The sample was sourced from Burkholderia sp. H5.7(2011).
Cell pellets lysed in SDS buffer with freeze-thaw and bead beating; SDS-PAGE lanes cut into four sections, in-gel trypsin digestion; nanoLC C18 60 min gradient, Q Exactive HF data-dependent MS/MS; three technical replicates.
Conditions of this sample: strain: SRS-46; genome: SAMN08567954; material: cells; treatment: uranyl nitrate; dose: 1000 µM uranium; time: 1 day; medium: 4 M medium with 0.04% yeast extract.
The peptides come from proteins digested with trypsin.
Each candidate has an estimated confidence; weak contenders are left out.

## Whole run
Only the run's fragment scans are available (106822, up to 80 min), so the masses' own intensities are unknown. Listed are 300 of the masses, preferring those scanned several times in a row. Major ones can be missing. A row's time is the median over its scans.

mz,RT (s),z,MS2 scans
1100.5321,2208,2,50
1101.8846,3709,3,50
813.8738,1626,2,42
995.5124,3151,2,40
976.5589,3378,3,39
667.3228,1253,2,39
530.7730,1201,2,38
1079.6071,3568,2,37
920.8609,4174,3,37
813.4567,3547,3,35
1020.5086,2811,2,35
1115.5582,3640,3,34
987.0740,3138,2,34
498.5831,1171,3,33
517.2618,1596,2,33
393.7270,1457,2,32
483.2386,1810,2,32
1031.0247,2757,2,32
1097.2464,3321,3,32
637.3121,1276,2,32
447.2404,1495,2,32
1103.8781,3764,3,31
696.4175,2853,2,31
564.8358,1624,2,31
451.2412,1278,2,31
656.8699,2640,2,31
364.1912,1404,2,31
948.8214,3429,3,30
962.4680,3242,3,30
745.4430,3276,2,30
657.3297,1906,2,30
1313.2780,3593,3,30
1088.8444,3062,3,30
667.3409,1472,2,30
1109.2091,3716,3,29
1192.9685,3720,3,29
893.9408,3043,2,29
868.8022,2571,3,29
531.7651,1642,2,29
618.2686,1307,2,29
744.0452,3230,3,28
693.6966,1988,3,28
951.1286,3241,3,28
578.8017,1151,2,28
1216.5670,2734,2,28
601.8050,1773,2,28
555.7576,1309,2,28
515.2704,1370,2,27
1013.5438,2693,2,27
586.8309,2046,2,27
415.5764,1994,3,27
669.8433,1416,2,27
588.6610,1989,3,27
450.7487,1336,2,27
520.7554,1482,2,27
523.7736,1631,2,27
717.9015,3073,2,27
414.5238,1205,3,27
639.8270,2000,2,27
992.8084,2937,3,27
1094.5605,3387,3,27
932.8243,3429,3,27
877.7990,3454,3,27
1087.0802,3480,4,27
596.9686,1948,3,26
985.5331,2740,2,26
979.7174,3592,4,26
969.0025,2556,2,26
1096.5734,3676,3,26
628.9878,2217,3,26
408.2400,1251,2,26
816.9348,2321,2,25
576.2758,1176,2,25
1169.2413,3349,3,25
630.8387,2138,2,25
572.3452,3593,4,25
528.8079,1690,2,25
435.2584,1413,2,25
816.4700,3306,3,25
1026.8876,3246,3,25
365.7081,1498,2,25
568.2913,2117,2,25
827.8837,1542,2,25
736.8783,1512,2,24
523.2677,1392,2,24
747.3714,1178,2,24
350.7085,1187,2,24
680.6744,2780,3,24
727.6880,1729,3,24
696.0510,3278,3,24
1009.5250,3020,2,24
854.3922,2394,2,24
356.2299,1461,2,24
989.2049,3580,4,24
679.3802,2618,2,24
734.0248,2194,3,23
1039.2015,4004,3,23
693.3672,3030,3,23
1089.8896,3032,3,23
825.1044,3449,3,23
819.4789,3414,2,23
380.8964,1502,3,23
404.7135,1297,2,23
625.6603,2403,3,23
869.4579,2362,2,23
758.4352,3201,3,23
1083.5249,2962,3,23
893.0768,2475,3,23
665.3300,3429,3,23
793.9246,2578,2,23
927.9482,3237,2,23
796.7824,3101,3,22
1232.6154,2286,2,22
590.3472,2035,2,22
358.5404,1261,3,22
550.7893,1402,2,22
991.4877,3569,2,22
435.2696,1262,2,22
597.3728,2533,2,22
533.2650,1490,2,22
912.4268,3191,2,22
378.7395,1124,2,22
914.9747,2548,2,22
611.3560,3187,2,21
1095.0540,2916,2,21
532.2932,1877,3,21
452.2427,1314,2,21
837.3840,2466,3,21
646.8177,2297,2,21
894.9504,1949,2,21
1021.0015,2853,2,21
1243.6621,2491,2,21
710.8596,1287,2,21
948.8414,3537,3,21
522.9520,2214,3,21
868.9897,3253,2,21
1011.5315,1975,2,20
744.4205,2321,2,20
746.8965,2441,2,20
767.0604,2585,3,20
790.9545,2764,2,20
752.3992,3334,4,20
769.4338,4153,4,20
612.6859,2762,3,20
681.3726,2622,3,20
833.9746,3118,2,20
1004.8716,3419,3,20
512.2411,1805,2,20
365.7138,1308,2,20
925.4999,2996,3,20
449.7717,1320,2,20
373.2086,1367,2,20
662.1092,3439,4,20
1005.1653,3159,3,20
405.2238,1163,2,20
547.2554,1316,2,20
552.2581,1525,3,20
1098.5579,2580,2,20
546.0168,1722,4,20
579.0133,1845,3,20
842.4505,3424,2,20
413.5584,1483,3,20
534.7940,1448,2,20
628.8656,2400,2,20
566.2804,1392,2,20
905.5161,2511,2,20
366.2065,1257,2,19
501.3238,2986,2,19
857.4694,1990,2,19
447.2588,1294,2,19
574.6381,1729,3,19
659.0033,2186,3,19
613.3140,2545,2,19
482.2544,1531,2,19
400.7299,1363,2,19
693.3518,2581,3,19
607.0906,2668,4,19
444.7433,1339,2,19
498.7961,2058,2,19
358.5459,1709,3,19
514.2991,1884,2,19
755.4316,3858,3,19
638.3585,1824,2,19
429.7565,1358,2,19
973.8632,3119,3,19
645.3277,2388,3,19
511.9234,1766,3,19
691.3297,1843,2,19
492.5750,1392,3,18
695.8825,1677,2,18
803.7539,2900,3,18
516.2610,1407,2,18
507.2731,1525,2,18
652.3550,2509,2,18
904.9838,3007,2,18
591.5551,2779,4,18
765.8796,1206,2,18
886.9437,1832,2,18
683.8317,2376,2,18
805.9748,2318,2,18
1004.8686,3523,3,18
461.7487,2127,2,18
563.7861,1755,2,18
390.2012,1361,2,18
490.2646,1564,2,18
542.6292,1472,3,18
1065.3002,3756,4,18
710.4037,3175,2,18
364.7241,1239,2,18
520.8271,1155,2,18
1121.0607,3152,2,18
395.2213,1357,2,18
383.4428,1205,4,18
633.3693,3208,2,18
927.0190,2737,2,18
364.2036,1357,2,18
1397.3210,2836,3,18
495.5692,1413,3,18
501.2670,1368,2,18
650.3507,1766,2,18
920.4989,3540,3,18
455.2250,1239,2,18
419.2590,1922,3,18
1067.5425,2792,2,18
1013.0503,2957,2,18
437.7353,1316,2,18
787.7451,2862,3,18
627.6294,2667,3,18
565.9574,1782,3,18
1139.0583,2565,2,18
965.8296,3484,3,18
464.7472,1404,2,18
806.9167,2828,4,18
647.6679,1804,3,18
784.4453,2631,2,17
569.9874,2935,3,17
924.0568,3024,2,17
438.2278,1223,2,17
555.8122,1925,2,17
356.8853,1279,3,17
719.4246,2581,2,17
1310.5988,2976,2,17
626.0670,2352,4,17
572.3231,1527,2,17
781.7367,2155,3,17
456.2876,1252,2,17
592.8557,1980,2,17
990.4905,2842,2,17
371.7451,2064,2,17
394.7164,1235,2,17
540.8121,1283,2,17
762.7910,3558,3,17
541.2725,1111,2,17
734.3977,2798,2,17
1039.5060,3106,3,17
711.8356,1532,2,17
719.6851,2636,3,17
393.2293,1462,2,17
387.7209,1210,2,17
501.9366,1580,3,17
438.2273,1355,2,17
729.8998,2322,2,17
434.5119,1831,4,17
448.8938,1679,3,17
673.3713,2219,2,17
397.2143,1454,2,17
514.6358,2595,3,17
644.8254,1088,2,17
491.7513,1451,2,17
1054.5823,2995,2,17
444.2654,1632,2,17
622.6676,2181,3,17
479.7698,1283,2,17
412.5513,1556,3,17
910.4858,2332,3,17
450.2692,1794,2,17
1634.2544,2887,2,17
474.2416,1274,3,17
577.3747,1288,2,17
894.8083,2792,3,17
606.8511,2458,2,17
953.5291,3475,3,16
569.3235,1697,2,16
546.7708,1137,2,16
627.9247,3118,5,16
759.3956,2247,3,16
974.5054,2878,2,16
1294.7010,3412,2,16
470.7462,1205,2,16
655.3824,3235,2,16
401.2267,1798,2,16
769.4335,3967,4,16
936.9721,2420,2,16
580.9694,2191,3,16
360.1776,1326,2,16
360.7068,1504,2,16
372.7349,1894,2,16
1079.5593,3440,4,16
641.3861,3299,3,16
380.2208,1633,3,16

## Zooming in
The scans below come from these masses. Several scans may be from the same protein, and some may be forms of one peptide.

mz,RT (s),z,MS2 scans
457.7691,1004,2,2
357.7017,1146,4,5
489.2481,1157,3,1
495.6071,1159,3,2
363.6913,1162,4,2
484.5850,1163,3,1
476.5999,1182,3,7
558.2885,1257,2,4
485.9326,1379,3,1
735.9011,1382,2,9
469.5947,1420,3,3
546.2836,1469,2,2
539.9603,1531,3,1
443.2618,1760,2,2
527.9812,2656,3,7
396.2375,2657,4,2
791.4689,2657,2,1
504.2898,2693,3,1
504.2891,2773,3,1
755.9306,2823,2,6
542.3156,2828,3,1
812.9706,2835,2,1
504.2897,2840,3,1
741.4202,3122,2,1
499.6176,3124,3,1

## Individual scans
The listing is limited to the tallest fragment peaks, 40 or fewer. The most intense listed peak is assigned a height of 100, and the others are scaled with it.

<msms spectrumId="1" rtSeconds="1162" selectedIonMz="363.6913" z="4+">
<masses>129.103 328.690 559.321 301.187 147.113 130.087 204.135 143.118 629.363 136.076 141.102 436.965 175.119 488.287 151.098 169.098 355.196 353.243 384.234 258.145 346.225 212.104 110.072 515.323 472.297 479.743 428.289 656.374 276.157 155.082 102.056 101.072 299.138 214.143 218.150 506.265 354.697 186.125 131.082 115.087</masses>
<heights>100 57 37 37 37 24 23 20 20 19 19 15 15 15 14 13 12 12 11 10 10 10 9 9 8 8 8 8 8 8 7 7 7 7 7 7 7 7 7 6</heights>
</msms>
Possible identities: none found

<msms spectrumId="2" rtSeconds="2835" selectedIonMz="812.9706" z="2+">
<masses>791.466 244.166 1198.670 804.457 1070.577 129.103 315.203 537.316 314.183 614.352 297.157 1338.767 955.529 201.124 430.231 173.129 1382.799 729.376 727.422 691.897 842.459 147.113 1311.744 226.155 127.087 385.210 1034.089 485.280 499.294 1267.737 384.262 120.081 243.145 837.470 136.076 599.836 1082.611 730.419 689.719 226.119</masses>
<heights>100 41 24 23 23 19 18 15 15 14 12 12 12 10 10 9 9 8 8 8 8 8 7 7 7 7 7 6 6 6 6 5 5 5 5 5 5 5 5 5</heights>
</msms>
Possible identities:
* K(carb)AAIKDLLDAIDAPK - 80%
* (carb)-KAAIKDLLDAIDAPK - 10%
These differ only in where the modification sits.
Source protein: DUF2059 domain-containing protein (C5615_20735, A0A105WKY5, Burkholderia cepacia)
Assignments for the leading candidate: y1 at 147.113, y2 at 244.166, y3 at 315.203, y4 at 430.231, y6 at 614.352, y7 at 729.376, y8 at 842.459, y10 at 1070.577, y11 at 1198.670, y11++ at 599.836, y12 at 1311.744, y13 at 1382.799, y13++ at 691.897, y14++ at 727.422, b2 at 243.145, b3 at 314.183, b10 at 1082.611, y1-H2O at 129.103, y2-H2O at 226.155, b2-NH3 at 226.119, b3-NH3 at 297.157, precursor-NH3++ at 804.457, int AAIK at 384.262

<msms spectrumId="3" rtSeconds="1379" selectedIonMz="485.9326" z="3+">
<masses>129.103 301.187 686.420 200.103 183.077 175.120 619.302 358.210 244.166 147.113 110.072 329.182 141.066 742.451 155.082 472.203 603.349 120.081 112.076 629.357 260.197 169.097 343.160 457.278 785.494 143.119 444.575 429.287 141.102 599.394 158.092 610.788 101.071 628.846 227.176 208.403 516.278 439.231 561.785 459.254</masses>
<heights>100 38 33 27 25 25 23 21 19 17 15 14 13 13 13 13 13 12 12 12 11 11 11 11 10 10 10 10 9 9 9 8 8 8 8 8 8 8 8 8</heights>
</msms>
Possible identities:
* AQADK(fo)EVSAVKPGK - 80%
Source protein: a variant or close relative of DUF2059 domain-containing protein (C5615_20735, A0A105WKY5, Burkholderia cepacia), if the peptide is right
Assignments: y1 at 147.113, y3 at 301.187, y4 at 429.287, y6 at 599.394, y7 at 686.420, y8 at 785.494, y12++ at 628.846, b2 at 200.103, y1-H2O at 129.103, b2-NH3 at 183.077, int ADK(fo) at 343.160, int ADK(fo)E at 472.203, immonium Q at 101.071

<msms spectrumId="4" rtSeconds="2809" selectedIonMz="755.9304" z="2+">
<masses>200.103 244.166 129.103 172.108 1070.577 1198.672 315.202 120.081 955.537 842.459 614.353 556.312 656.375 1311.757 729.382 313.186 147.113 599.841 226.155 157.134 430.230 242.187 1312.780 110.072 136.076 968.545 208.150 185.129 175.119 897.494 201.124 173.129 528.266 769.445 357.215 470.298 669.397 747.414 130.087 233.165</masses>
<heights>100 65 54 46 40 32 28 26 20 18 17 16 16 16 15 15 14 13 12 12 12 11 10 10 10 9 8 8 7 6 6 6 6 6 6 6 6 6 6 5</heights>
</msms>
Possible identities:
* (cam)-AAIKDLLDAIDAPK - 75%
Source protein: DUF2059 domain-containing protein (C5615_20735, A0A105WKY5, Burkholderia cepacia), if the peptide is right
Assignments: y1 at 147.113, y2 at 244.166, y3 at 315.202, y4 at 430.230, y6 at 614.353, y7 at 729.382, y8 at 842.459, y9 at 955.537, y10 at 1070.577, y11 at 1198.672, y11++ at 599.841, y12 at 1311.757, y12++ at 656.375, b2 at 200.103, b3 at 313.186, b5 at 556.312, b6 at 669.397, b8 at 897.494, b9 at 968.545, y1-H2O at 129.103, y1-NH3 at 130.087, y2-H2O at 226.155, a2 at 172.108, precursor-NH3++ at 747.414, int AI-CO at 157.134, int AI at 185.129, int IK at 242.187, int IKD at 357.215, int IKDL at 470.298

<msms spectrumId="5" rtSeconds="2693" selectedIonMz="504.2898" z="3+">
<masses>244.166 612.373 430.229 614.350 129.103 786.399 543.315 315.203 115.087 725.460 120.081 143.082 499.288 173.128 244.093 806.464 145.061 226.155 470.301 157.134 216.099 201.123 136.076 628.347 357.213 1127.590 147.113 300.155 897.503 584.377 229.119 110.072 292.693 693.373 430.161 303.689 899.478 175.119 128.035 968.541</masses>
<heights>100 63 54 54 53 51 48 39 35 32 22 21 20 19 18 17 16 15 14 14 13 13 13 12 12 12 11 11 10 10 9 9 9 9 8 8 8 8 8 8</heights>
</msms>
Possible identities:
* AAIKDLLD(cam)AIDAPK - 90%
Source protein: DUF2059 domain-containing protein (C5615_20735, A0A105WKY5, Burkholderia cepacia)
Assignments: y1 at 147.113, y2 at 244.166, y3 at 315.203, y4 at 430.229, y5 at 543.315, y6 at 614.350, y7 at 786.399, y8 at 899.478, y10 at 1127.590, y11++ at 628.347, b2 at 143.082, b5 at 499.288, b6 at 612.373, b7 at 725.460, b8 at 897.503, b9 at 968.541, y1-H2O at 129.103, y2-H2O at 226.155, a2 at 115.087, a6 at 584.377, int DL-CO at 201.123, int D(cam)A-CO at 216.099, int DL at 229.119, int D(cam)A at 244.093, int AID at 300.155, int IKD at 357.213, int IKDL at 470.301

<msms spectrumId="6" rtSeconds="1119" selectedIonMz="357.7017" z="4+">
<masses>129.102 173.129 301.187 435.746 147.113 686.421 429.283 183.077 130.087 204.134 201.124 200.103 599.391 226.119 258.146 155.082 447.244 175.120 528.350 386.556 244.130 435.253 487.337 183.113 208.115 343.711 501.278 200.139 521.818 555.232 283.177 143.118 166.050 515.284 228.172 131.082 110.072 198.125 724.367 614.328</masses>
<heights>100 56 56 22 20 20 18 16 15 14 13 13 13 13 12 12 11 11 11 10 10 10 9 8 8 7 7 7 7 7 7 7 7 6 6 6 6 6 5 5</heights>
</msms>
Possible identities:
* AQADKEVSAVKPGK - 99%
Source protein: a variant or close relative of DUF2059 domain-containing protein (C5615_20735, A0A105WKY5, Burkholderia cepacia)
Assignments: y1 at 147.113, y2 at 204.134, y3 at 301.187, y4 at 429.283, y5 at 528.350, y6 at 599.391, y7 at 686.421, y7++ at 343.711, y10++ at 521.818, y11+++ at 386.556, b2 at 200.103, y1-H2O at 129.102, y1-NH3 at 130.087, y3-H2O at 283.177, b2-NH3 at 183.077, b7-H2O at 724.367, int VSA at 258.146

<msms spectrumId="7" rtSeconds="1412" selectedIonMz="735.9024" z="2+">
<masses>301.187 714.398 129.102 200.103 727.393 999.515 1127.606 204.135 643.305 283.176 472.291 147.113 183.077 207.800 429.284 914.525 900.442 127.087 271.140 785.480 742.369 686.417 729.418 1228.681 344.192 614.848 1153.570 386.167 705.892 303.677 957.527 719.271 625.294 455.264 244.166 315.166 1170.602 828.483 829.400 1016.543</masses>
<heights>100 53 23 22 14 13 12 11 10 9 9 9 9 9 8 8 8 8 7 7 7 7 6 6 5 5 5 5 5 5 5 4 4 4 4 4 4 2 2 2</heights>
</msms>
Compared with scan 6, the neutral mass is about 43.01 Da heavier. Recurring here: scan 6's b2, y1, y2 and y3. Moved by the same mass: scan 6's y4 to 472.291, y7 to 729.418.
Possible identities:
* AQADKEVSAVK(carb)PGK - 90%
Source protein: a variant or close relative of DUF2059 domain-containing protein (C5615_20735, A0A105WKY5, Burkholderia cepacia)
Assignments: y1 at 147.113, y2 at 204.135, y3 at 301.187, y4 at 472.291, y7 at 729.418, y8 at 828.483, y9 at 957.527, b2 at 200.103, b3 at 271.140, b4 at 386.167, b6 at 643.305, b7 at 742.369, b8 at 829.400, b9 at 900.442, b10 at 999.515, b11 at 1170.602, y1-H2O at 129.102, y3-H2O at 283.176, y4-NH3 at 455.264, b2-NH3 at 183.077, b6-H2O at 625.294, b11-NH3 at 1153.570, precursor-NH3++ at 727.393, int ADK at 315.166

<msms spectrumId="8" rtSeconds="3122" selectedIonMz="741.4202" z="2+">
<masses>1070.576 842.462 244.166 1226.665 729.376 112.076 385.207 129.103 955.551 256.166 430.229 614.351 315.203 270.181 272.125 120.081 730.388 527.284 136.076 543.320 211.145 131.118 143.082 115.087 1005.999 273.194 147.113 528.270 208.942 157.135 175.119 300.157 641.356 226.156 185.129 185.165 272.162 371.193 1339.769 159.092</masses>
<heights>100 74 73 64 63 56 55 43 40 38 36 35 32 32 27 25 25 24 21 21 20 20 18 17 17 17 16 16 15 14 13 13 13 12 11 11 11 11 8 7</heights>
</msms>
Against scan 5, this peptide measures about 29.02 Da lighter. Shared peaks include scan 5's b2, y1, y2, y3, y4, y5 and y6.
Possible identities:
* AAIK(fo)DLLDAIDAPK - 90%
Source protein: DUF2059 domain-containing protein (C5615_20735, A0A105WKY5, Burkholderia cepacia)
Assignments: y1 at 147.113, y2 at 244.166, y3 at 315.203, y4 at 430.229, y5 at 543.320, y6 at 614.351, y7 at 729.376, y8 at 842.462, y9 at 955.551, y10 at 1070.576, y11 at 1226.665, b2 at 143.082, b3 at 256.166, b5 at 527.284, y1-H2O at 129.103, y2-H2O at 226.156, a2 at 115.087, int AI-CO at 157.135, int AI at 185.129, int IK(fo) at 270.181, int K(fo)D at 272.125, int LDA at 300.157, int AIDA at 371.193, int IK(fo)D at 385.207

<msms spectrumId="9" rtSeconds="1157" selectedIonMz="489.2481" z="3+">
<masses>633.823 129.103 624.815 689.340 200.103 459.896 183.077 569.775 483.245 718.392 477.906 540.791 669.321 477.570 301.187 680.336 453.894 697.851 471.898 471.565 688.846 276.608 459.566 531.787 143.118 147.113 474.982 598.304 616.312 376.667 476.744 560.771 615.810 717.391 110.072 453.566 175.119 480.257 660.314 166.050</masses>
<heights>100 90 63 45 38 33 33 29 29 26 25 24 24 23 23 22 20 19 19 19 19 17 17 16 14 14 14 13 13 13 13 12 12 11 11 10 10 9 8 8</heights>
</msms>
Compared with scan 6, the neutral mass is about 37.94 Da heavier. The peaks in common include that scan's b2, y1 and y3. Moved by the same mass, divided by the ion's charge: scan 6's y10++ to 540.791.
Possible identities:
* AQADKEVSAVKPGK plus a calcium ion in place of two protons (+37.947 Da), site not determined - 90%
Source protein: a variant or close relative of DUF2059 domain-containing protein (C5615_20735, A0A105WKY5, Burkholderia cepacia)
Assignments: y1 at 147.113, y3 at 301.187, y9++ at 476.744, y10++ at 540.791, y11++ at 598.304, y12++ at 633.823, y13++ at 697.851, b2 at 200.103, b13++ at 660.314, y1-H2O at 129.103, y10-H2O++ at 531.787, y12-H2O++ at 624.815, y13-H2O++ at 688.846, y13-NH3++ at 689.340, b2-NH3 at 183.077, precursor-H2O+++ at 483.245

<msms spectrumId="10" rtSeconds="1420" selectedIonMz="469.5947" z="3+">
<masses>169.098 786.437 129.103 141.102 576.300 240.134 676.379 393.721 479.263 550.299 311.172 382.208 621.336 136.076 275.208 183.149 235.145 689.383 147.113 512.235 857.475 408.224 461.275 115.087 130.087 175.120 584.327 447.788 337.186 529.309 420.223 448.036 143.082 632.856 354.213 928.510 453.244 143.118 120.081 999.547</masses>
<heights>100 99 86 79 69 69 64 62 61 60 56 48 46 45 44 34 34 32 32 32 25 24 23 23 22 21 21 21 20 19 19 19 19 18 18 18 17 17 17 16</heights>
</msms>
Possible identities:
* APAPAAAAPIDADKK - 85%
* PAAPAAAAPIDADKK - 15%
The order of two neighbouring residues is in doubt.
Source protein: a variant or close relative of DUF2059 domain-containing protein (C5615_20735, A0A105WKY5, Burkholderia cepacia)
Assignments for the leading candidate: y1 at 147.113, y2 at 275.208, y4 at 461.275, y5 at 576.300, y6 at 689.383, y7 at 786.437, y7++ at 393.721, y8 at 857.475, y9 at 928.510, y10 at 999.547, y12++ at 584.327, b2 at 169.098, b3 at 240.134, b4 at 337.186, b5 at 408.224, b6 at 479.263, b7 at 550.299, b8 at 621.336, y1-H2O at 129.103, y1-NH3 at 130.087, a2 at 141.102, int AA-CO at 115.087, int AA at 143.082, int APAA at 311.172, int PAAAA at 382.208, int PIDAD at 512.235

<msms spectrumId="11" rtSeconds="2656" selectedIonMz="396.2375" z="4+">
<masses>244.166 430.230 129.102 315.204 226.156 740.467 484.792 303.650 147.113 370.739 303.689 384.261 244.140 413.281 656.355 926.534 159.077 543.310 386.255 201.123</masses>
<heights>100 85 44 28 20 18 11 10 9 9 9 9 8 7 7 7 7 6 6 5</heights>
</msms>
Compared with scan 5, this peptide measures about 71.07 Da heavier. Shared peaks include scan 5's y1, y2, y3, y4 and y5.
Possible identities:
* KAAIKDLLDAIDAPK - 99%
Source protein: DUF2059 domain-containing protein (C5615_20735, A0A105WKY5, Burkholderia cepacia)
Assignments: y1 at 147.113, y2 at 244.166, y3 at 315.204, y4 at 430.230, y5 at 543.310, b4 at 384.261, b7 at 740.467, b7++ at 370.739, b9++ at 484.792, y1-H2O at 129.102, y2-H2O at 226.156

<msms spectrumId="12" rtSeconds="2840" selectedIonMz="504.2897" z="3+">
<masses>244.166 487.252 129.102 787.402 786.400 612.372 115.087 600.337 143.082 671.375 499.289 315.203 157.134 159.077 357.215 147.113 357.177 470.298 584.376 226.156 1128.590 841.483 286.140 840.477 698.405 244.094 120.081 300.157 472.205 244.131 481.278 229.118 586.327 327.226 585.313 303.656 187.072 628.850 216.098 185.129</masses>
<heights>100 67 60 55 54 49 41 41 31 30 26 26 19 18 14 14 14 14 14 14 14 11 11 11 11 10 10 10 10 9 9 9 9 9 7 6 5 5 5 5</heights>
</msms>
Same precursor as scan 5, but 2 min later. A modification may sit on another residue here, which would move the fragments between the two sites. The peaks in common include scan 5's b2, b5, b6, y1, y2, y3 and y7.
Possible identities:
* AAIKDLLDAID(cam)APK - 90%
Source protein: DUF2059 domain-containing protein (C5615_20735, A0A105WKY5, Burkholderia cepacia)
Assignments: y1 at 147.113, y2 at 244.166, y3 at 315.203, y4 at 487.252, y4++ at 244.131, y5 at 600.337, y6 at 671.375, y7 at 786.400, b2 at 143.082, b5 at 499.289, b6 at 612.372, b8 at 840.477, y1-H2O at 129.102, y2-H2O at 226.156, b5-H2O at 481.278, a2 at 115.087, a6 at 584.376, int AI-CO at 157.134, int DA-CO at 159.077, int AI at 185.129, int DA at 187.072, int D(cam)A-CO at 216.098, int DL at 229.118, int D(cam)A at 244.094, int ID(cam) at 286.140, int LDA at 300.157, int AID(cam) at 357.177, int IKD at 357.215, int IKDL at 470.298, int DAID(cam) at 472.205, y7 iso1 at 787.402, b8 iso1 at 841.483

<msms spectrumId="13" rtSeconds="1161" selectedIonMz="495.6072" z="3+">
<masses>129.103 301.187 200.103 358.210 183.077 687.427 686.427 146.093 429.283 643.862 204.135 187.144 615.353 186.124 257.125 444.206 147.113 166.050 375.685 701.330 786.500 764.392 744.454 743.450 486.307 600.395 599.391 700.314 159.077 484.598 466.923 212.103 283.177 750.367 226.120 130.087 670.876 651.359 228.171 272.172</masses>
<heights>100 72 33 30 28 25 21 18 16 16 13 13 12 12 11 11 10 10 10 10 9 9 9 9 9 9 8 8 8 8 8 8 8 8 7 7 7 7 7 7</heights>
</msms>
Possible identities:
* AQADKE(cam)VSAVKPGK - 35%
* AQAD(cam)KEVSAVKPGK - 30%
* AQADK(cam)EVSAVKPGK - 10%
These differ only in where the modification sits.
Source protein: a variant or close relative of DUF2059 domain-containing protein (C5615_20735, A0A105WKY5, Burkholderia cepacia), if the peptide is right
Assignments for the leading candidate: y1 at 147.113, y2 at 204.135, y3 at 301.187, y4 at 429.283, y6 at 599.391, y7 at 686.427, b2 at 200.103, y1-H2O at 129.103, y1-NH3 at 130.087, y2-H2O at 186.124, y3-H2O at 283.177, b2-NH3 at 183.077

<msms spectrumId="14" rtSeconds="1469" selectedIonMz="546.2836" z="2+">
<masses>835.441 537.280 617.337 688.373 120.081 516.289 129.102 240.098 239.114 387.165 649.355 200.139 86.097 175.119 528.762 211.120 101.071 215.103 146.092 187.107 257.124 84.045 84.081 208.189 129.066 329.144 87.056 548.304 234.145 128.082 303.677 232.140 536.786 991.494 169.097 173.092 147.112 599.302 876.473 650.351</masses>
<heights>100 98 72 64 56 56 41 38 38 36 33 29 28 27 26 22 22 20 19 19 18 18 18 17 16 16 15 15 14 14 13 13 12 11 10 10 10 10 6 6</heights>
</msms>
Possible identities:
* QQFATGQVGR - 99%
Source protein: Phosphogluconate dehydratase (edd, A0A1R1JG52, Burkholderia ubonensis)
Assignments: y1 at 175.119, y2 at 232.140, y5 at 516.289, y6 at 617.337, y7 at 688.373, y8 at 835.441, b2 at 257.124, b2-H2O at 239.114, b2-NH3 at 240.098, b3-NH3 at 387.165, a1 at 101.071, precursor-H2O++ at 537.280, int AT at 173.092, immonium Q-NH3 at 84.045, immonium F at 120.081

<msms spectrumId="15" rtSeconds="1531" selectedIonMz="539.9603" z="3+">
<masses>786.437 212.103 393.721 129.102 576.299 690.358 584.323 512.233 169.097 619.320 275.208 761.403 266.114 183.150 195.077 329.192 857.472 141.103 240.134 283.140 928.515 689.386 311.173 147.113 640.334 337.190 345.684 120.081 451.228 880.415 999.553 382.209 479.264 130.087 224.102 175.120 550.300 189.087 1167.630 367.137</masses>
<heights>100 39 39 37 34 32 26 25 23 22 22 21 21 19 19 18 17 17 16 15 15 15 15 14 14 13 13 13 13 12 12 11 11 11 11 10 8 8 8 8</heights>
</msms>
Compared with scan 10, this peptide measures about 211.10 Da heavier. Shared peaks include scan 10's y5, y6, y7, y7++, y8, y9, y10 and y12++. Shifted by that mass: scan 10's b3 to 451.228 (b5 here), b5 to 619.320 (b7 here), b6 to 690.358 (b8 here), b7 to 761.403 (b9 here).
Possible identities:
* NPAPAPAAAAPIDADKK - 95%
Source protein: a variant or close relative of DUF2059 domain-containing protein (C5615_20735, A0A105WKY5, Burkholderia cepacia)
Assignments: y1 at 147.113, y2 at 275.208, y5 at 576.299, y6 at 689.386, y7 at 786.437, y7++ at 393.721, y8 at 857.472, y9 at 928.515, y10 at 999.553, y12 at 1167.630, y12++ at 584.323, b2 at 212.103, b3 at 283.140, b5 at 451.228, b7 at 619.320, b8 at 690.358, b9 at 761.403, y1-H2O at 129.102, y1-NH3 at 130.087, b2-NH3 at 195.077, b3-NH3 at 266.114, int PA-CO at 141.103, int PA at 169.097, int APA at 240.134, int APAA at 311.173, int PAPA at 337.190, int PAAAA at 382.209, int PAPAAA at 479.264, int PIDAD at 512.233, int PIDADK at 640.334

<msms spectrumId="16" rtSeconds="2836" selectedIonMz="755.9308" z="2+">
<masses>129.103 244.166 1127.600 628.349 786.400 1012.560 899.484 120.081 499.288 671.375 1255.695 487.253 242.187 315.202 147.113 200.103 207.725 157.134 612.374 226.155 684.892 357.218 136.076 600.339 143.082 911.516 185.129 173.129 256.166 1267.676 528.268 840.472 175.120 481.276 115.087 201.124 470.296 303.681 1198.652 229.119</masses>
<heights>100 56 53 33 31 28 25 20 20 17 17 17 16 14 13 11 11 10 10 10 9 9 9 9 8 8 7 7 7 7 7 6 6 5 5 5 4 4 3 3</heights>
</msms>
The same neutral mass as scan 12, at another charge and at about the same time. Recurring here: that scan's b6, y1, y2, y3, y4, y5, y6 and y7.
Possible identities:
* AAIKDLLDAID(cam)APK - 90%
Source protein: DUF2059 domain-containing protein (C5615_20735, A0A105WKY5, Burkholderia cepacia)
Assignments: y1 at 147.113, y2 at 244.166, y3 at 315.202, y4 at 487.253, y5 at 600.339, y6 at 671.375, y7 at 786.400, y8 at 899.484, y9 at 1012.560, y10 at 1127.600, y11 at 1255.695, y11++ at 628.349, y12++ at 684.892, b2 at 143.082, b3 at 256.166, b5 at 499.288, b6 at 612.374, b9 at 911.516, b12 at 1267.676, y1-H2O at 129.103, y2-H2O at 226.155, b5-H2O at 481.276, a2 at 115.087, int AI-CO at 157.134, int AI at 185.129, int DL-CO at 201.124, int DL at 229.119, int IK at 242.187, int IKDL at 470.296

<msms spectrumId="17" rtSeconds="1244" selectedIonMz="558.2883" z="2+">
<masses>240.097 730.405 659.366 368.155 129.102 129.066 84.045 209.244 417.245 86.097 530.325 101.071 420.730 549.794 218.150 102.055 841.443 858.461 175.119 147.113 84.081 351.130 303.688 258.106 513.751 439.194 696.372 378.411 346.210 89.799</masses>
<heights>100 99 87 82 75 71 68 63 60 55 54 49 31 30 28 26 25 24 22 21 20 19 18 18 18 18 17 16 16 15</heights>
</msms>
Possible identities:
* EQQAELAQAK - 99%
Source protein: Phage tail protein (WT26_05705, A0A1B4PNU0, Burkholderia cepacia)
Assignments: y1 at 147.113, y2 at 218.150, y3 at 346.210, y4 at 417.245, y5 at 530.325, y6 at 659.366, y7 at 730.405, y8 at 858.461, b2 at 258.106, y1-H2O at 129.102, y8-NH3 at 841.443, y8-H2O++ at 420.730, b2-H2O at 240.097, b3-H2O at 368.155, b4-H2O at 439.194, a1 at 102.055, immonium E-H2O at 84.045, immonium K-NH3 at 84.081, immonium L/I at 86.097, immonium Q at 101.071

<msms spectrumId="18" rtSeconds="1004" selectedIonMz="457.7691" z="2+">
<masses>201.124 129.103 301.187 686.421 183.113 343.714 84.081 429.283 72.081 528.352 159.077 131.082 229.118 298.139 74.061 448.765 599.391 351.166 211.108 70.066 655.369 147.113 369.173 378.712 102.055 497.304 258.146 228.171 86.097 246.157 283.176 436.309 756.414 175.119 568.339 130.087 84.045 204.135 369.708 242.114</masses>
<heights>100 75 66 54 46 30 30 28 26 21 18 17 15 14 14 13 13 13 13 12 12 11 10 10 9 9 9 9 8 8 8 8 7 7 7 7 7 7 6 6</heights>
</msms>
Against scan 6, the neutral mass is about 513.25 Da lighter. Shared peaks include that scan's y1, y2, y3, y4, y5, y6, y7 and y7++.
Possible identities:
* EVSAVKPGK - 99%
Source protein: a variant or close relative of DUF2059 domain-containing protein (C5615_20735, A0A105WKY5, Burkholderia cepacia)
Assignments: y1 at 147.113, y2 at 204.135, y3 at 301.187, y4 at 429.283, y5 at 528.352, y6 at 599.391, y7 at 686.421, y7++ at 343.714, b2 at 229.118, y1-H2O at 129.103, y1-NH3 at 130.087, y3-H2O at 283.176, b2-H2O at 211.108, b3-H2O at 298.139, a1 at 102.055, a2 at 201.124, precursor-H2O++ at 448.765, int SA-CO at 131.082, int SA at 159.077, int VK at 228.171, int VSA at 258.146, immonium P at 70.066, immonium V at 72.081, immonium E-H2O at 84.045, immonium K-NH3 at 84.081

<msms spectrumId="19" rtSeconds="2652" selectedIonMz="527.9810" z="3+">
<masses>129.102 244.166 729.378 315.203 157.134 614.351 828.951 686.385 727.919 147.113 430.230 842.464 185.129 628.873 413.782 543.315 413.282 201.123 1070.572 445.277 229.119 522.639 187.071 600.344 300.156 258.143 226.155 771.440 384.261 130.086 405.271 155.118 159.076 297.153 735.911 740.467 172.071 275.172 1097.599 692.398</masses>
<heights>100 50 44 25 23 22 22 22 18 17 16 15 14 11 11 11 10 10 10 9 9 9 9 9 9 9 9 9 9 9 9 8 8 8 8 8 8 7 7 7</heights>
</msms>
The same neutral mass as scan 11, at another charge and at about the same time. Shared peaks include scan 11's b4, b7, y1, y2, y3, y4 and y5.
Possible identities:
* KAAIKDLLDAIDAPK - 99%
Source protein: DUF2059 domain-containing protein (C5615_20735, A0A105WKY5, Burkholderia cepacia)
Assignments: y1 at 147.113, y2 at 244.166, y3 at 315.203, y4 at 430.230, y5 at 543.315, y6 at 614.351, y7 at 729.378, y8 at 842.464, y10 at 1070.572, b4 at 384.261, b7 at 740.467, y1-H2O at 129.102, y1-NH3 at 130.086, y2-H2O at 226.155, int LDA at 300.156

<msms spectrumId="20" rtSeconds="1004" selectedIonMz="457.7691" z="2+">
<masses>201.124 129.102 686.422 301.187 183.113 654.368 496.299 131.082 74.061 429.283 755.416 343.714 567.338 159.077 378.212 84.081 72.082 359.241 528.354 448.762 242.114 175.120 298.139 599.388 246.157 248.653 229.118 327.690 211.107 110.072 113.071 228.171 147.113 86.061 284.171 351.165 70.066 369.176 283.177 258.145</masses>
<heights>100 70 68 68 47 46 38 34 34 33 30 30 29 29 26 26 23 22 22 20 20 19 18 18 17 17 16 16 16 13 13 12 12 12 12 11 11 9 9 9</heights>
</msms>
Same precursor as scan 18 and at about the same time. The peaks in common include that scan's b2, y1, y3, y4, y5, y6, y7 and y7++.
Possible identities:
* EVSAVKPGK - 99%
Source protein: a variant or close relative of DUF2059 domain-containing protein (C5615_20735, A0A105WKY5, Burkholderia cepacia)
Assignments: y1 at 147.113, y3 at 301.187, y4 at 429.283, y5 at 528.354, y6 at 599.388, y7 at 686.422, y7++ at 343.714, b2 at 229.118, y1-H2O at 129.102, y3-H2O at 283.177, b2-H2O at 211.107, b3-H2O at 298.139, b4-H2O at 369.176, a2 at 201.124, precursor-H2O++ at 448.762, int VK at 228.171, int VSA at 258.145, immonium P at 70.066, immonium V at 72.082, immonium K-NH3 at 84.081
Likely co-fragmented peptide: GTTSAHLAR [z=2] - b2 at 159.077, y1 at 175.120, y2 at 246.157, y3 at 359.241, y4 at 496.299, y5 at 567.338, y6 at 654.368, y7 at 755.416

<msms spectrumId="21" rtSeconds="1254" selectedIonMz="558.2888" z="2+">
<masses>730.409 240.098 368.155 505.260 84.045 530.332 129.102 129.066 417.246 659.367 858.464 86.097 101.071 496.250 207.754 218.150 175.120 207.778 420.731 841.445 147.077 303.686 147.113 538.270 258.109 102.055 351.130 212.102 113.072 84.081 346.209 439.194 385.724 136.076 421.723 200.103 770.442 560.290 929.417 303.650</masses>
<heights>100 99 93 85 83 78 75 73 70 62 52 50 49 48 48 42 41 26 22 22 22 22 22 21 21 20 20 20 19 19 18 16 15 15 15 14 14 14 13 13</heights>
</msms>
Same precursor as scan 17 and at about the same time. The peaks in common include that scan's y1, y2, y3, y4, y5, y6, y7 and y8.
Possible identities:
* EQQAELAQAK - 99%
Source protein: Phage tail protein (WT26_05705, A0A1B4PNU0, Burkholderia cepacia)
Assignments: y1 at 147.113, y2 at 218.150, y3 at 346.209, y4 at 417.246, y5 at 530.332, y6 at 659.367, y7 at 730.409, y8 at 858.464, b2 at 258.109, y1-H2O at 129.102, y8-NH3 at 841.445, y8-H2O++ at 420.731, b2-H2O at 240.098, b3-H2O at 368.155, b4-H2O at 439.194, a1 at 102.055, int QA at 200.103, immonium E-H2O at 84.045, immonium K-NH3 at 84.081, immonium L/I at 86.097, immonium Q at 101.071

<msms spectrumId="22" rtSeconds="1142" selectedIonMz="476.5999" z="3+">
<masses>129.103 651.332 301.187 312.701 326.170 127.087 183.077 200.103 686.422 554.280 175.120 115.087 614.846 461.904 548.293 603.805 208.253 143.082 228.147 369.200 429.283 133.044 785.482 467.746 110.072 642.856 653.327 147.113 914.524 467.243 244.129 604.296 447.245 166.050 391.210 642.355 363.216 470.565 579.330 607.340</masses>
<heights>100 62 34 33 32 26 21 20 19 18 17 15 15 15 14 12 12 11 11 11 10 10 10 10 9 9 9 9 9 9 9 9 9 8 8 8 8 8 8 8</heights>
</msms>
Same neutral mass as scan 6, at another charge and at about the same time. Recurring here: scan 6's b2, y1, y3, y4 and y7.
Possible identities:
* AQADKEVSAVKPGK - 99%
Source protein: a variant or close relative of DUF2059 domain-containing protein (C5615_20735, A0A105WKY5, Burkholderia cepacia)
Assignments: y1 at 147.113, y3 at 301.187, y4 at 429.283, y7 at 686.422, y8 at 785.482, y9 at 914.524, y11++ at 579.330, y12++ at 614.846, b2 at 200.103, y1-H2O at 129.103, b2-NH3 at 183.077

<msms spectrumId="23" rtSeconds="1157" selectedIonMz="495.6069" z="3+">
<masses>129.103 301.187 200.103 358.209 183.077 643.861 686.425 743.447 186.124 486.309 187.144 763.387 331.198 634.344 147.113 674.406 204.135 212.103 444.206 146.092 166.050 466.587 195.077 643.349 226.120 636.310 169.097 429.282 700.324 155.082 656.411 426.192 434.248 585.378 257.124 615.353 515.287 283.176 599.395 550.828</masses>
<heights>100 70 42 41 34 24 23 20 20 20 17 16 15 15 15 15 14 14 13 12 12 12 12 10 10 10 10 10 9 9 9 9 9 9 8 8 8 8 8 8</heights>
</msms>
Possible identities:
* AQADKE(cam)VSAVKPGK - 30%
* AQAD(cam)KEVSAVKPGK - 25%
* AQADKEVSAVK(cam)PGK - 15%
* AQADK(cam)EVSAVKPGK - 5%
These differ only in where the modification sits.
Source protein: a variant or close relative of DUF2059 domain-containing protein (C5615_20735, A0A105WKY5, Burkholderia cepacia), if the peptide is right
Assignments for the leading candidate: y1 at 147.113, y2 at 204.135, y3 at 301.187, y4 at 429.282, y6 at 599.395, y7 at 686.425, b2 at 200.103, b6 at 700.324, y1-H2O at 129.103, y2-H2O at 186.124, y3-H2O at 283.176, b2-NH3 at 183.077, int E(cam)VSA at 444.206

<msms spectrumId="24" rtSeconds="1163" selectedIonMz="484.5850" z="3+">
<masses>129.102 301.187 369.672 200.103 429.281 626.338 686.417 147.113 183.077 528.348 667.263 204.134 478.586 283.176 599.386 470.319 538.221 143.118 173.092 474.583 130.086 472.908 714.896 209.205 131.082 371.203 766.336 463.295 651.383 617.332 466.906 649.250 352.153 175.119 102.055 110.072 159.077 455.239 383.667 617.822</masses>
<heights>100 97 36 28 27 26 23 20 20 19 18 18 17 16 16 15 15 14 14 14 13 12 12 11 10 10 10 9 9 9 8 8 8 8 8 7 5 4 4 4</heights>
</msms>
Against scan 22, the neutral mass is about 23.96 Da heavier. The peaks in common include that scan's b2, y1, y3, y4 and y7.
Possible identities:
* AQADKEVSAVKPGK plus an aluminium ion in place of three protons (+23.958 Da), site not determined - 90%
Source protein: a variant or close relative of DUF2059 domain-containing protein (C5615_20735, A0A105WKY5, Burkholderia cepacia)
Assignments: y1 at 147.113, y2 at 204.134, y3 at 301.187, y4 at 429.281, y5 at 528.348, y6 at 599.386, y7 at 686.417, b2 at 200.103, b5 at 538.221, b6 at 667.263, b7 at 766.336, b7++ at 383.667, y1-H2O at 129.102, y1-NH3 at 130.086, y3-H2O at 283.176, y12-H2O++ at 617.822, b2-NH3 at 183.077, b6-H2O at 649.250, precursor-H2O+++ at 478.586, int SA-CO at 131.082, int SA at 159.077, immonium E at 102.055

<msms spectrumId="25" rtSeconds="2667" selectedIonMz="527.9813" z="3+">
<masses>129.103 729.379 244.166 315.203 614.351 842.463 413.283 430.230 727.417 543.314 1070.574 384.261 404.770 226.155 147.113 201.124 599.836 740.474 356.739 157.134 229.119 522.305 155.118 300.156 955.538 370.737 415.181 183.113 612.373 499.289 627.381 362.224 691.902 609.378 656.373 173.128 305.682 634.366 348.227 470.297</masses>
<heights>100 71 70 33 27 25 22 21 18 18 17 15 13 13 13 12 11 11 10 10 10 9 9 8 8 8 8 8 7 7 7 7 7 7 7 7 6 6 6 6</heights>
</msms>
The same precursor as scan 19 and at about the same time. The peaks in common include scan 19's y2, y3, y4, y5, y6, y7, y8 and y10.
Possible identities:
* KAAIKDLLDAIDAPK - 99%
Source protein: DUF2059 domain-containing protein (C5615_20735, A0A105WKY5, Burkholderia cepacia)
Assignments: y1 at 147.113, y2 at 244.166, y3 at 315.203, y4 at 430.230, y5 at 543.314, y6 at 614.351, y7 at 729.379, y8 at 842.463, y9 at 955.538, y10 at 1070.574, y11++ at 599.836, y12++ at 656.373, y13++ at 691.902, y14++ at 727.417, b4 at 384.261, b6 at 627.381, b7 at 740.474, b7++ at 370.737, b12++ at 634.366, y1-H2O at 129.103, y2-H2O at 226.155, b2-NH3 at 183.113, b6-H2O at 609.378, b6-NH3++ at 305.682, b7-NH3++ at 362.224, precursor-NH3+++ at 522.305, int DL-CO at 201.124, int DL at 229.119, int LDA at 300.156, int DAID at 415.181, int IKDL at 470.297

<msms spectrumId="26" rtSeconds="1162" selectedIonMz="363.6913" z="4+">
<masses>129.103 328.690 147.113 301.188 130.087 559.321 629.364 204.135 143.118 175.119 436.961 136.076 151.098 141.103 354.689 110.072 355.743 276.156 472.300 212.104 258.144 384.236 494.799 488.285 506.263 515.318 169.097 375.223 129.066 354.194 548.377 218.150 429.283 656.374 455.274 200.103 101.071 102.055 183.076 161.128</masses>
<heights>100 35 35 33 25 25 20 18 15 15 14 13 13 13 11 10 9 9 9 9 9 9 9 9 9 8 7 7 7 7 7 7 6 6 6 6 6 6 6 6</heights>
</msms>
Possible identities:
* AQADKEVSAVKPGK and an aluminium ion in place of three protons (+23.958 Da), position not fixed by the fragments - 40%
Source protein: a variant or close relative of DUF2059 domain-containing protein (C5615_20735, A0A105WKY5, Burkholderia cepacia), if the peptide is right
Assignments: y1 at 147.113, y2 at 204.135, y3 at 301.188, y3++ at 151.098, y4 at 429.283, b2 at 200.103, y1-H2O at 129.103, y1-NH3 at 130.087, b2-NH3 at 183.076, int VSA at 258.144, immonium Q at 101.071, immonium E at 102.055

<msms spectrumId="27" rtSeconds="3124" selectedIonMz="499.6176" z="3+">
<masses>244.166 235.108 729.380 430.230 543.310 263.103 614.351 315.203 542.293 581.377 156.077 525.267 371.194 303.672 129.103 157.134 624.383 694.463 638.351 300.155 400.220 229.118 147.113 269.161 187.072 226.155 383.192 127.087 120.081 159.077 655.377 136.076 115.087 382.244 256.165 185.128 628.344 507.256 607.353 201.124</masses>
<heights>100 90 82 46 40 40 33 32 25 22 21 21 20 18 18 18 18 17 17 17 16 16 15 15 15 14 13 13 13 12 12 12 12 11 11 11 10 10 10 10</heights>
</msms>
Relative to scan 16, the neutral mass is about 14.02 Da lighter. Shared peaks include scan 16's b3, y1, y2 and y3.
Possible identities:
* AAIK(carb)DLLDAIDAPK - 85%
Source protein: DUF2059 domain-containing protein (C5615_20735, A0A105WKY5, Burkholderia cepacia)
Assignments: y1 at 147.113, y2 at 244.166, y3 at 315.203, y4 at 430.230, y5 at 543.310, y6 at 614.351, y7 at 729.380, b3 at 256.165, b5 at 542.293, b6 at 655.377, y1-H2O at 129.103, y2-H2O at 226.155, b5-NH3 at 525.267, b6-NH3 at 638.351, a2 at 115.087, int AI-CO at 157.134, int DA-CO at 159.077, int AI at 185.128, int DA at 187.072, int DL-CO at 201.124, int DL at 229.118, int LDA at 300.155, int AIDA at 371.194, int IK(carb)D at 400.220

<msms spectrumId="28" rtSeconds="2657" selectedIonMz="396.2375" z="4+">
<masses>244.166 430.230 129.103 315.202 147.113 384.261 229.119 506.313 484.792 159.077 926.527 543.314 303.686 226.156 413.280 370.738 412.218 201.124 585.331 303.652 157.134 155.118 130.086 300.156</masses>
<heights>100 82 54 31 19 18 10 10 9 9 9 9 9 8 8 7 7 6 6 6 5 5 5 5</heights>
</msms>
The same precursor as scan 11 and at about the same time. Shared peaks include that scan's b4, b7++, b9++, y1, y2, y3, y4 and y5.
Possible identities:
* KAAIKDLLDAIDAPK - 99%
Source protein: DUF2059 domain-containing protein (C5615_20735, A0A105WKY5, Burkholderia cepacia)
Assignments: y1 at 147.113, y2 at 244.166, y3 at 315.202, y4 at 430.230, y5 at 543.314, b4 at 384.261, b7++ at 370.738, b9++ at 484.792, y1-H2O at 129.103, y1-NH3 at 130.086, y2-H2O at 226.156, y4-H2O at 412.218, int DL-CO at 201.124, int DL at 229.119, int LDA at 300.156

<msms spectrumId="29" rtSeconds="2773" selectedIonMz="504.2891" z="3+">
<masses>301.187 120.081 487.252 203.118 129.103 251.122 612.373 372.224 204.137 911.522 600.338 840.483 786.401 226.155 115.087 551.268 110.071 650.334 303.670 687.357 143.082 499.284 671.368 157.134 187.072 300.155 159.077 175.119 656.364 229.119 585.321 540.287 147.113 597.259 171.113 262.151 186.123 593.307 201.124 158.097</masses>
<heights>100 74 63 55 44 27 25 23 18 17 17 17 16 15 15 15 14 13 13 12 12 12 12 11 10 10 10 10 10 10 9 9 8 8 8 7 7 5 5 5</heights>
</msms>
Possible identities: unidentified

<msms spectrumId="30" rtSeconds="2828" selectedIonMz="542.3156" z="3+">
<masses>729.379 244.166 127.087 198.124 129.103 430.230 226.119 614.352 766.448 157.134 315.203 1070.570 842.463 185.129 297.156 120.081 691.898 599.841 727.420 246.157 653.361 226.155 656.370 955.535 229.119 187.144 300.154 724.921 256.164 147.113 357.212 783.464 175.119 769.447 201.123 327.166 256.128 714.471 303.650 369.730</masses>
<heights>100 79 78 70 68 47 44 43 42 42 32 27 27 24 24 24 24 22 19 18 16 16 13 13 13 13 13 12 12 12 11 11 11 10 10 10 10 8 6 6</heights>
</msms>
Compared with scan 25, this peptide measures about 43.00 Da heavier. Recurring here: scan 25's y4, y6, y7, y8, y10, y11++, y13++ and y14++.
Possible identities:
* K(carb)AAIKDLLDAIDAPK - 50%
* (carb)-KAAIKDLLDAIDAPK - 40%
These differ only in where the modification sits.
Source protein: DUF2059 domain-containing protein (C5615_20735, A0A105WKY5, Burkholderia cepacia)
Assignments for the leading candidate: y1 at 147.113, y2 at 244.166, y3 at 315.203, y4 at 430.230, y6 at 614.352, y7 at 729.379, y8 at 842.463, y10 at 1070.570, y11++ at 599.841, y13++ at 691.898, y14++ at 727.420, y1-H2O at 129.103, y2-H2O at 226.155, b2-NH3 at 226.119, b3-NH3 at 297.156, b6-NH3 at 653.361, b7-NH3 at 766.448, int AI-CO at 157.134, int AI at 185.129, int DL-CO at 201.123, int DL at 229.119, int AAI at 256.164, int LDA at 300.154, int IKD at 357.212

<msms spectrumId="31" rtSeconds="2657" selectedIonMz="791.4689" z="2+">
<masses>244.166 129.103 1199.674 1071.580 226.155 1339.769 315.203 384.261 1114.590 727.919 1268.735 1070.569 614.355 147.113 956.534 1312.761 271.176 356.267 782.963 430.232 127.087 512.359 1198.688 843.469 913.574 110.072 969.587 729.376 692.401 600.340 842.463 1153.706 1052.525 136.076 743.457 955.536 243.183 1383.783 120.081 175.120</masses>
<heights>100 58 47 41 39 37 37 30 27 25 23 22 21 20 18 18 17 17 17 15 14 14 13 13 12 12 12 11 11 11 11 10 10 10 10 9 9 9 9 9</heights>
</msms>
Same neutral mass as scan 25, at another charge and at about the same time. The peaks in common include scan 25's y2, y3, y4, y6, y7, y8, y9 and y10.
Possible identities:
* KAAIKDLLDAIDAPK - 99%
Source protein: DUF2059 domain-containing protein (C5615_20735, A0A105WKY5, Burkholderia cepacia)
Assignments: y1 at 147.113, y2 at 244.166, y3 at 315.203, y4 at 430.232, y6 at 614.355, y7 at 729.376, y8 at 842.463, y9 at 955.536, y10 at 1070.569, y11 at 1198.688, b3 at 271.176, b4 at 384.261, b5 at 512.359, y1-H2O at 129.103, y2-H2O at 226.155, a3 at 243.183, a4 at 356.267, precursor-NH3++ at 782.963

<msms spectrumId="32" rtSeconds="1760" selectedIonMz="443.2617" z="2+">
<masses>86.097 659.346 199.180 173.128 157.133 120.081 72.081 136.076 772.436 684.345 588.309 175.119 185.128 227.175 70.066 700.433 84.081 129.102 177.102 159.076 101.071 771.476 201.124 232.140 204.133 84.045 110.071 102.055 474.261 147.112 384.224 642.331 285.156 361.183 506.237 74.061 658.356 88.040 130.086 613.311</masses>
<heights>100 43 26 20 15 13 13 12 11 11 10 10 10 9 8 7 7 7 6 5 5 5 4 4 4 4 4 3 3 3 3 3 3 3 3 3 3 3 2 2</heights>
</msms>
Possible identities:
* ILANLEGR - 99%
Source protein: Phage tail protein (WT26_05705, A0A1B4PNU0, Burkholderia cepacia)
Assignments: y1 at 175.119, y2 at 232.140, y3 at 361.183, y5 at 588.309, y6 at 659.346, y7 at 772.436, b2 at 227.175, a2 at 199.180, int LA-CO at 157.133, int LA at 185.128, immonium E-H2O at 84.045, immonium L/I at 86.097, immonium E at 102.055

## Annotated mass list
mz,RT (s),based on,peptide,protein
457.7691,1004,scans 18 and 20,EVSAVKPGK,a variant or close relative of DUF2059 domain-containing protein (A0A105WKY5)
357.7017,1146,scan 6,AQADKEVSAVKPGK,a variant or close relative of DUF2059 domain-containing protein (A0A105WKY5)
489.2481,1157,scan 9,AQADKEVSAVKPGK with a calcium ion in place of two protons (+37.947 Da) (unlocalised),a variant or close relative of DUF2059 domain-containing protein (A0A105WKY5)
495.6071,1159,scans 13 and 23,AQADKE(cam)VSAVKPGK (only a guess),"a variant or close relative of DUF2059 domain-containing protein (A0A105WKY5), if the peptide is right"
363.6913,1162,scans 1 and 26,AQADKEVSAVKPGK + an aluminium ion in place of three protons (+23.958 Da) (site open) (only a guess),"a variant or close relative of DUF2059 domain-containing protein (A0A105WKY5), if the peptide is right"
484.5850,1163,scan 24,"AQADKEVSAVKPGK, carrying an aluminium ion in place of three protons (+23.958 Da) at an undetermined site",a variant or close relative of DUF2059 domain-containing protein (A0A105WKY5)
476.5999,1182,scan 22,AQADKEVSAVKPGK,a variant or close relative of DUF2059 domain-containing protein (A0A105WKY5)
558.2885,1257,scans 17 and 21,EQQAELAQAK,Phage tail protein (A0A1B4PNU0)
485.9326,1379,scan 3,AQADK(fo)EVSAVKPGK (uncertain),"a variant or close relative of DUF2059 domain-containing protein (A0A105WKY5), if the peptide is right"
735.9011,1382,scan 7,AQADKEVSAVK(carb)PGK,a variant or close relative of DUF2059 domain-containing protein (A0A105WKY5)
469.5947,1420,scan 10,APAPAAAAPIDADKK,a variant or close relative of DUF2059 domain-containing protein (A0A105WKY5)
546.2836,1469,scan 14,QQFATGQVGR,edd
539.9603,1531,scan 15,NPAPAPAAAAPIDADKK,a variant or close relative of DUF2059 domain-containing protein (A0A105WKY5)
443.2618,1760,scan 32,ILANLEGR,Phage tail protein (A0A1B4PNU0)
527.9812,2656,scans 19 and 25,KAAIKDLLDAIDAPK,DUF2059 domain-containing protein (A0A105WKY5)
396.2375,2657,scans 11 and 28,KAAIKDLLDAIDAPK,DUF2059 domain-containing protein (A0A105WKY5)
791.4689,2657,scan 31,KAAIKDLLDAIDAPK,DUF2059 domain-containing protein (A0A105WKY5)
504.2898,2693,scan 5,AAIKDLLD(cam)AIDAPK,DUF2059 domain-containing protein (A0A105WKY5)
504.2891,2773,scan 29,unknown,-
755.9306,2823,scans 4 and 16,AAIKDLLDAID(cam)APK,DUF2059 domain-containing protein (A0A105WKY5)
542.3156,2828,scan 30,K(carb)AAIKDLLDAIDAPK (site uncertain),DUF2059 domain-containing protein (A0A105WKY5)
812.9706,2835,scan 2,K(carb)AAIKDLLDAIDAPK (site uncertain),DUF2059 domain-containing protein (A0A105WKY5)
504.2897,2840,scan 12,AAIKDLLDAID(cam)APK,DUF2059 domain-containing protein (A0A105WKY5)
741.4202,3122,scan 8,AAIK(fo)DLLDAIDAPK,DUF2059 domain-containing protein (A0A105WKY5)
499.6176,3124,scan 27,AAIK(carb)DLLDAIDAPK,DUF2059 domain-containing protein (A0A105WKY5)

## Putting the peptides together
- Scans 2, 5, 6, 7, 8, 9, 10, 11, 12, 15, 16, 18, 19, 20, 22, 24, 25, 27, 28, 30 and 31: 6 peptides of DUF2059 domain-containing protein (C5615_20735, A0A105WKY5, Burkholderia cepacia) or of its close relatives. Scans 3, 4, 13, 23 and 26 may belong here too.
- Scans 17, 21 and 32: 2 peptides of Phage tail protein (WT26_05705, A0A1B4PNU0, Burkholderia cepacia). These scans cover residues 30-37 and 220-229 of its 330 residues.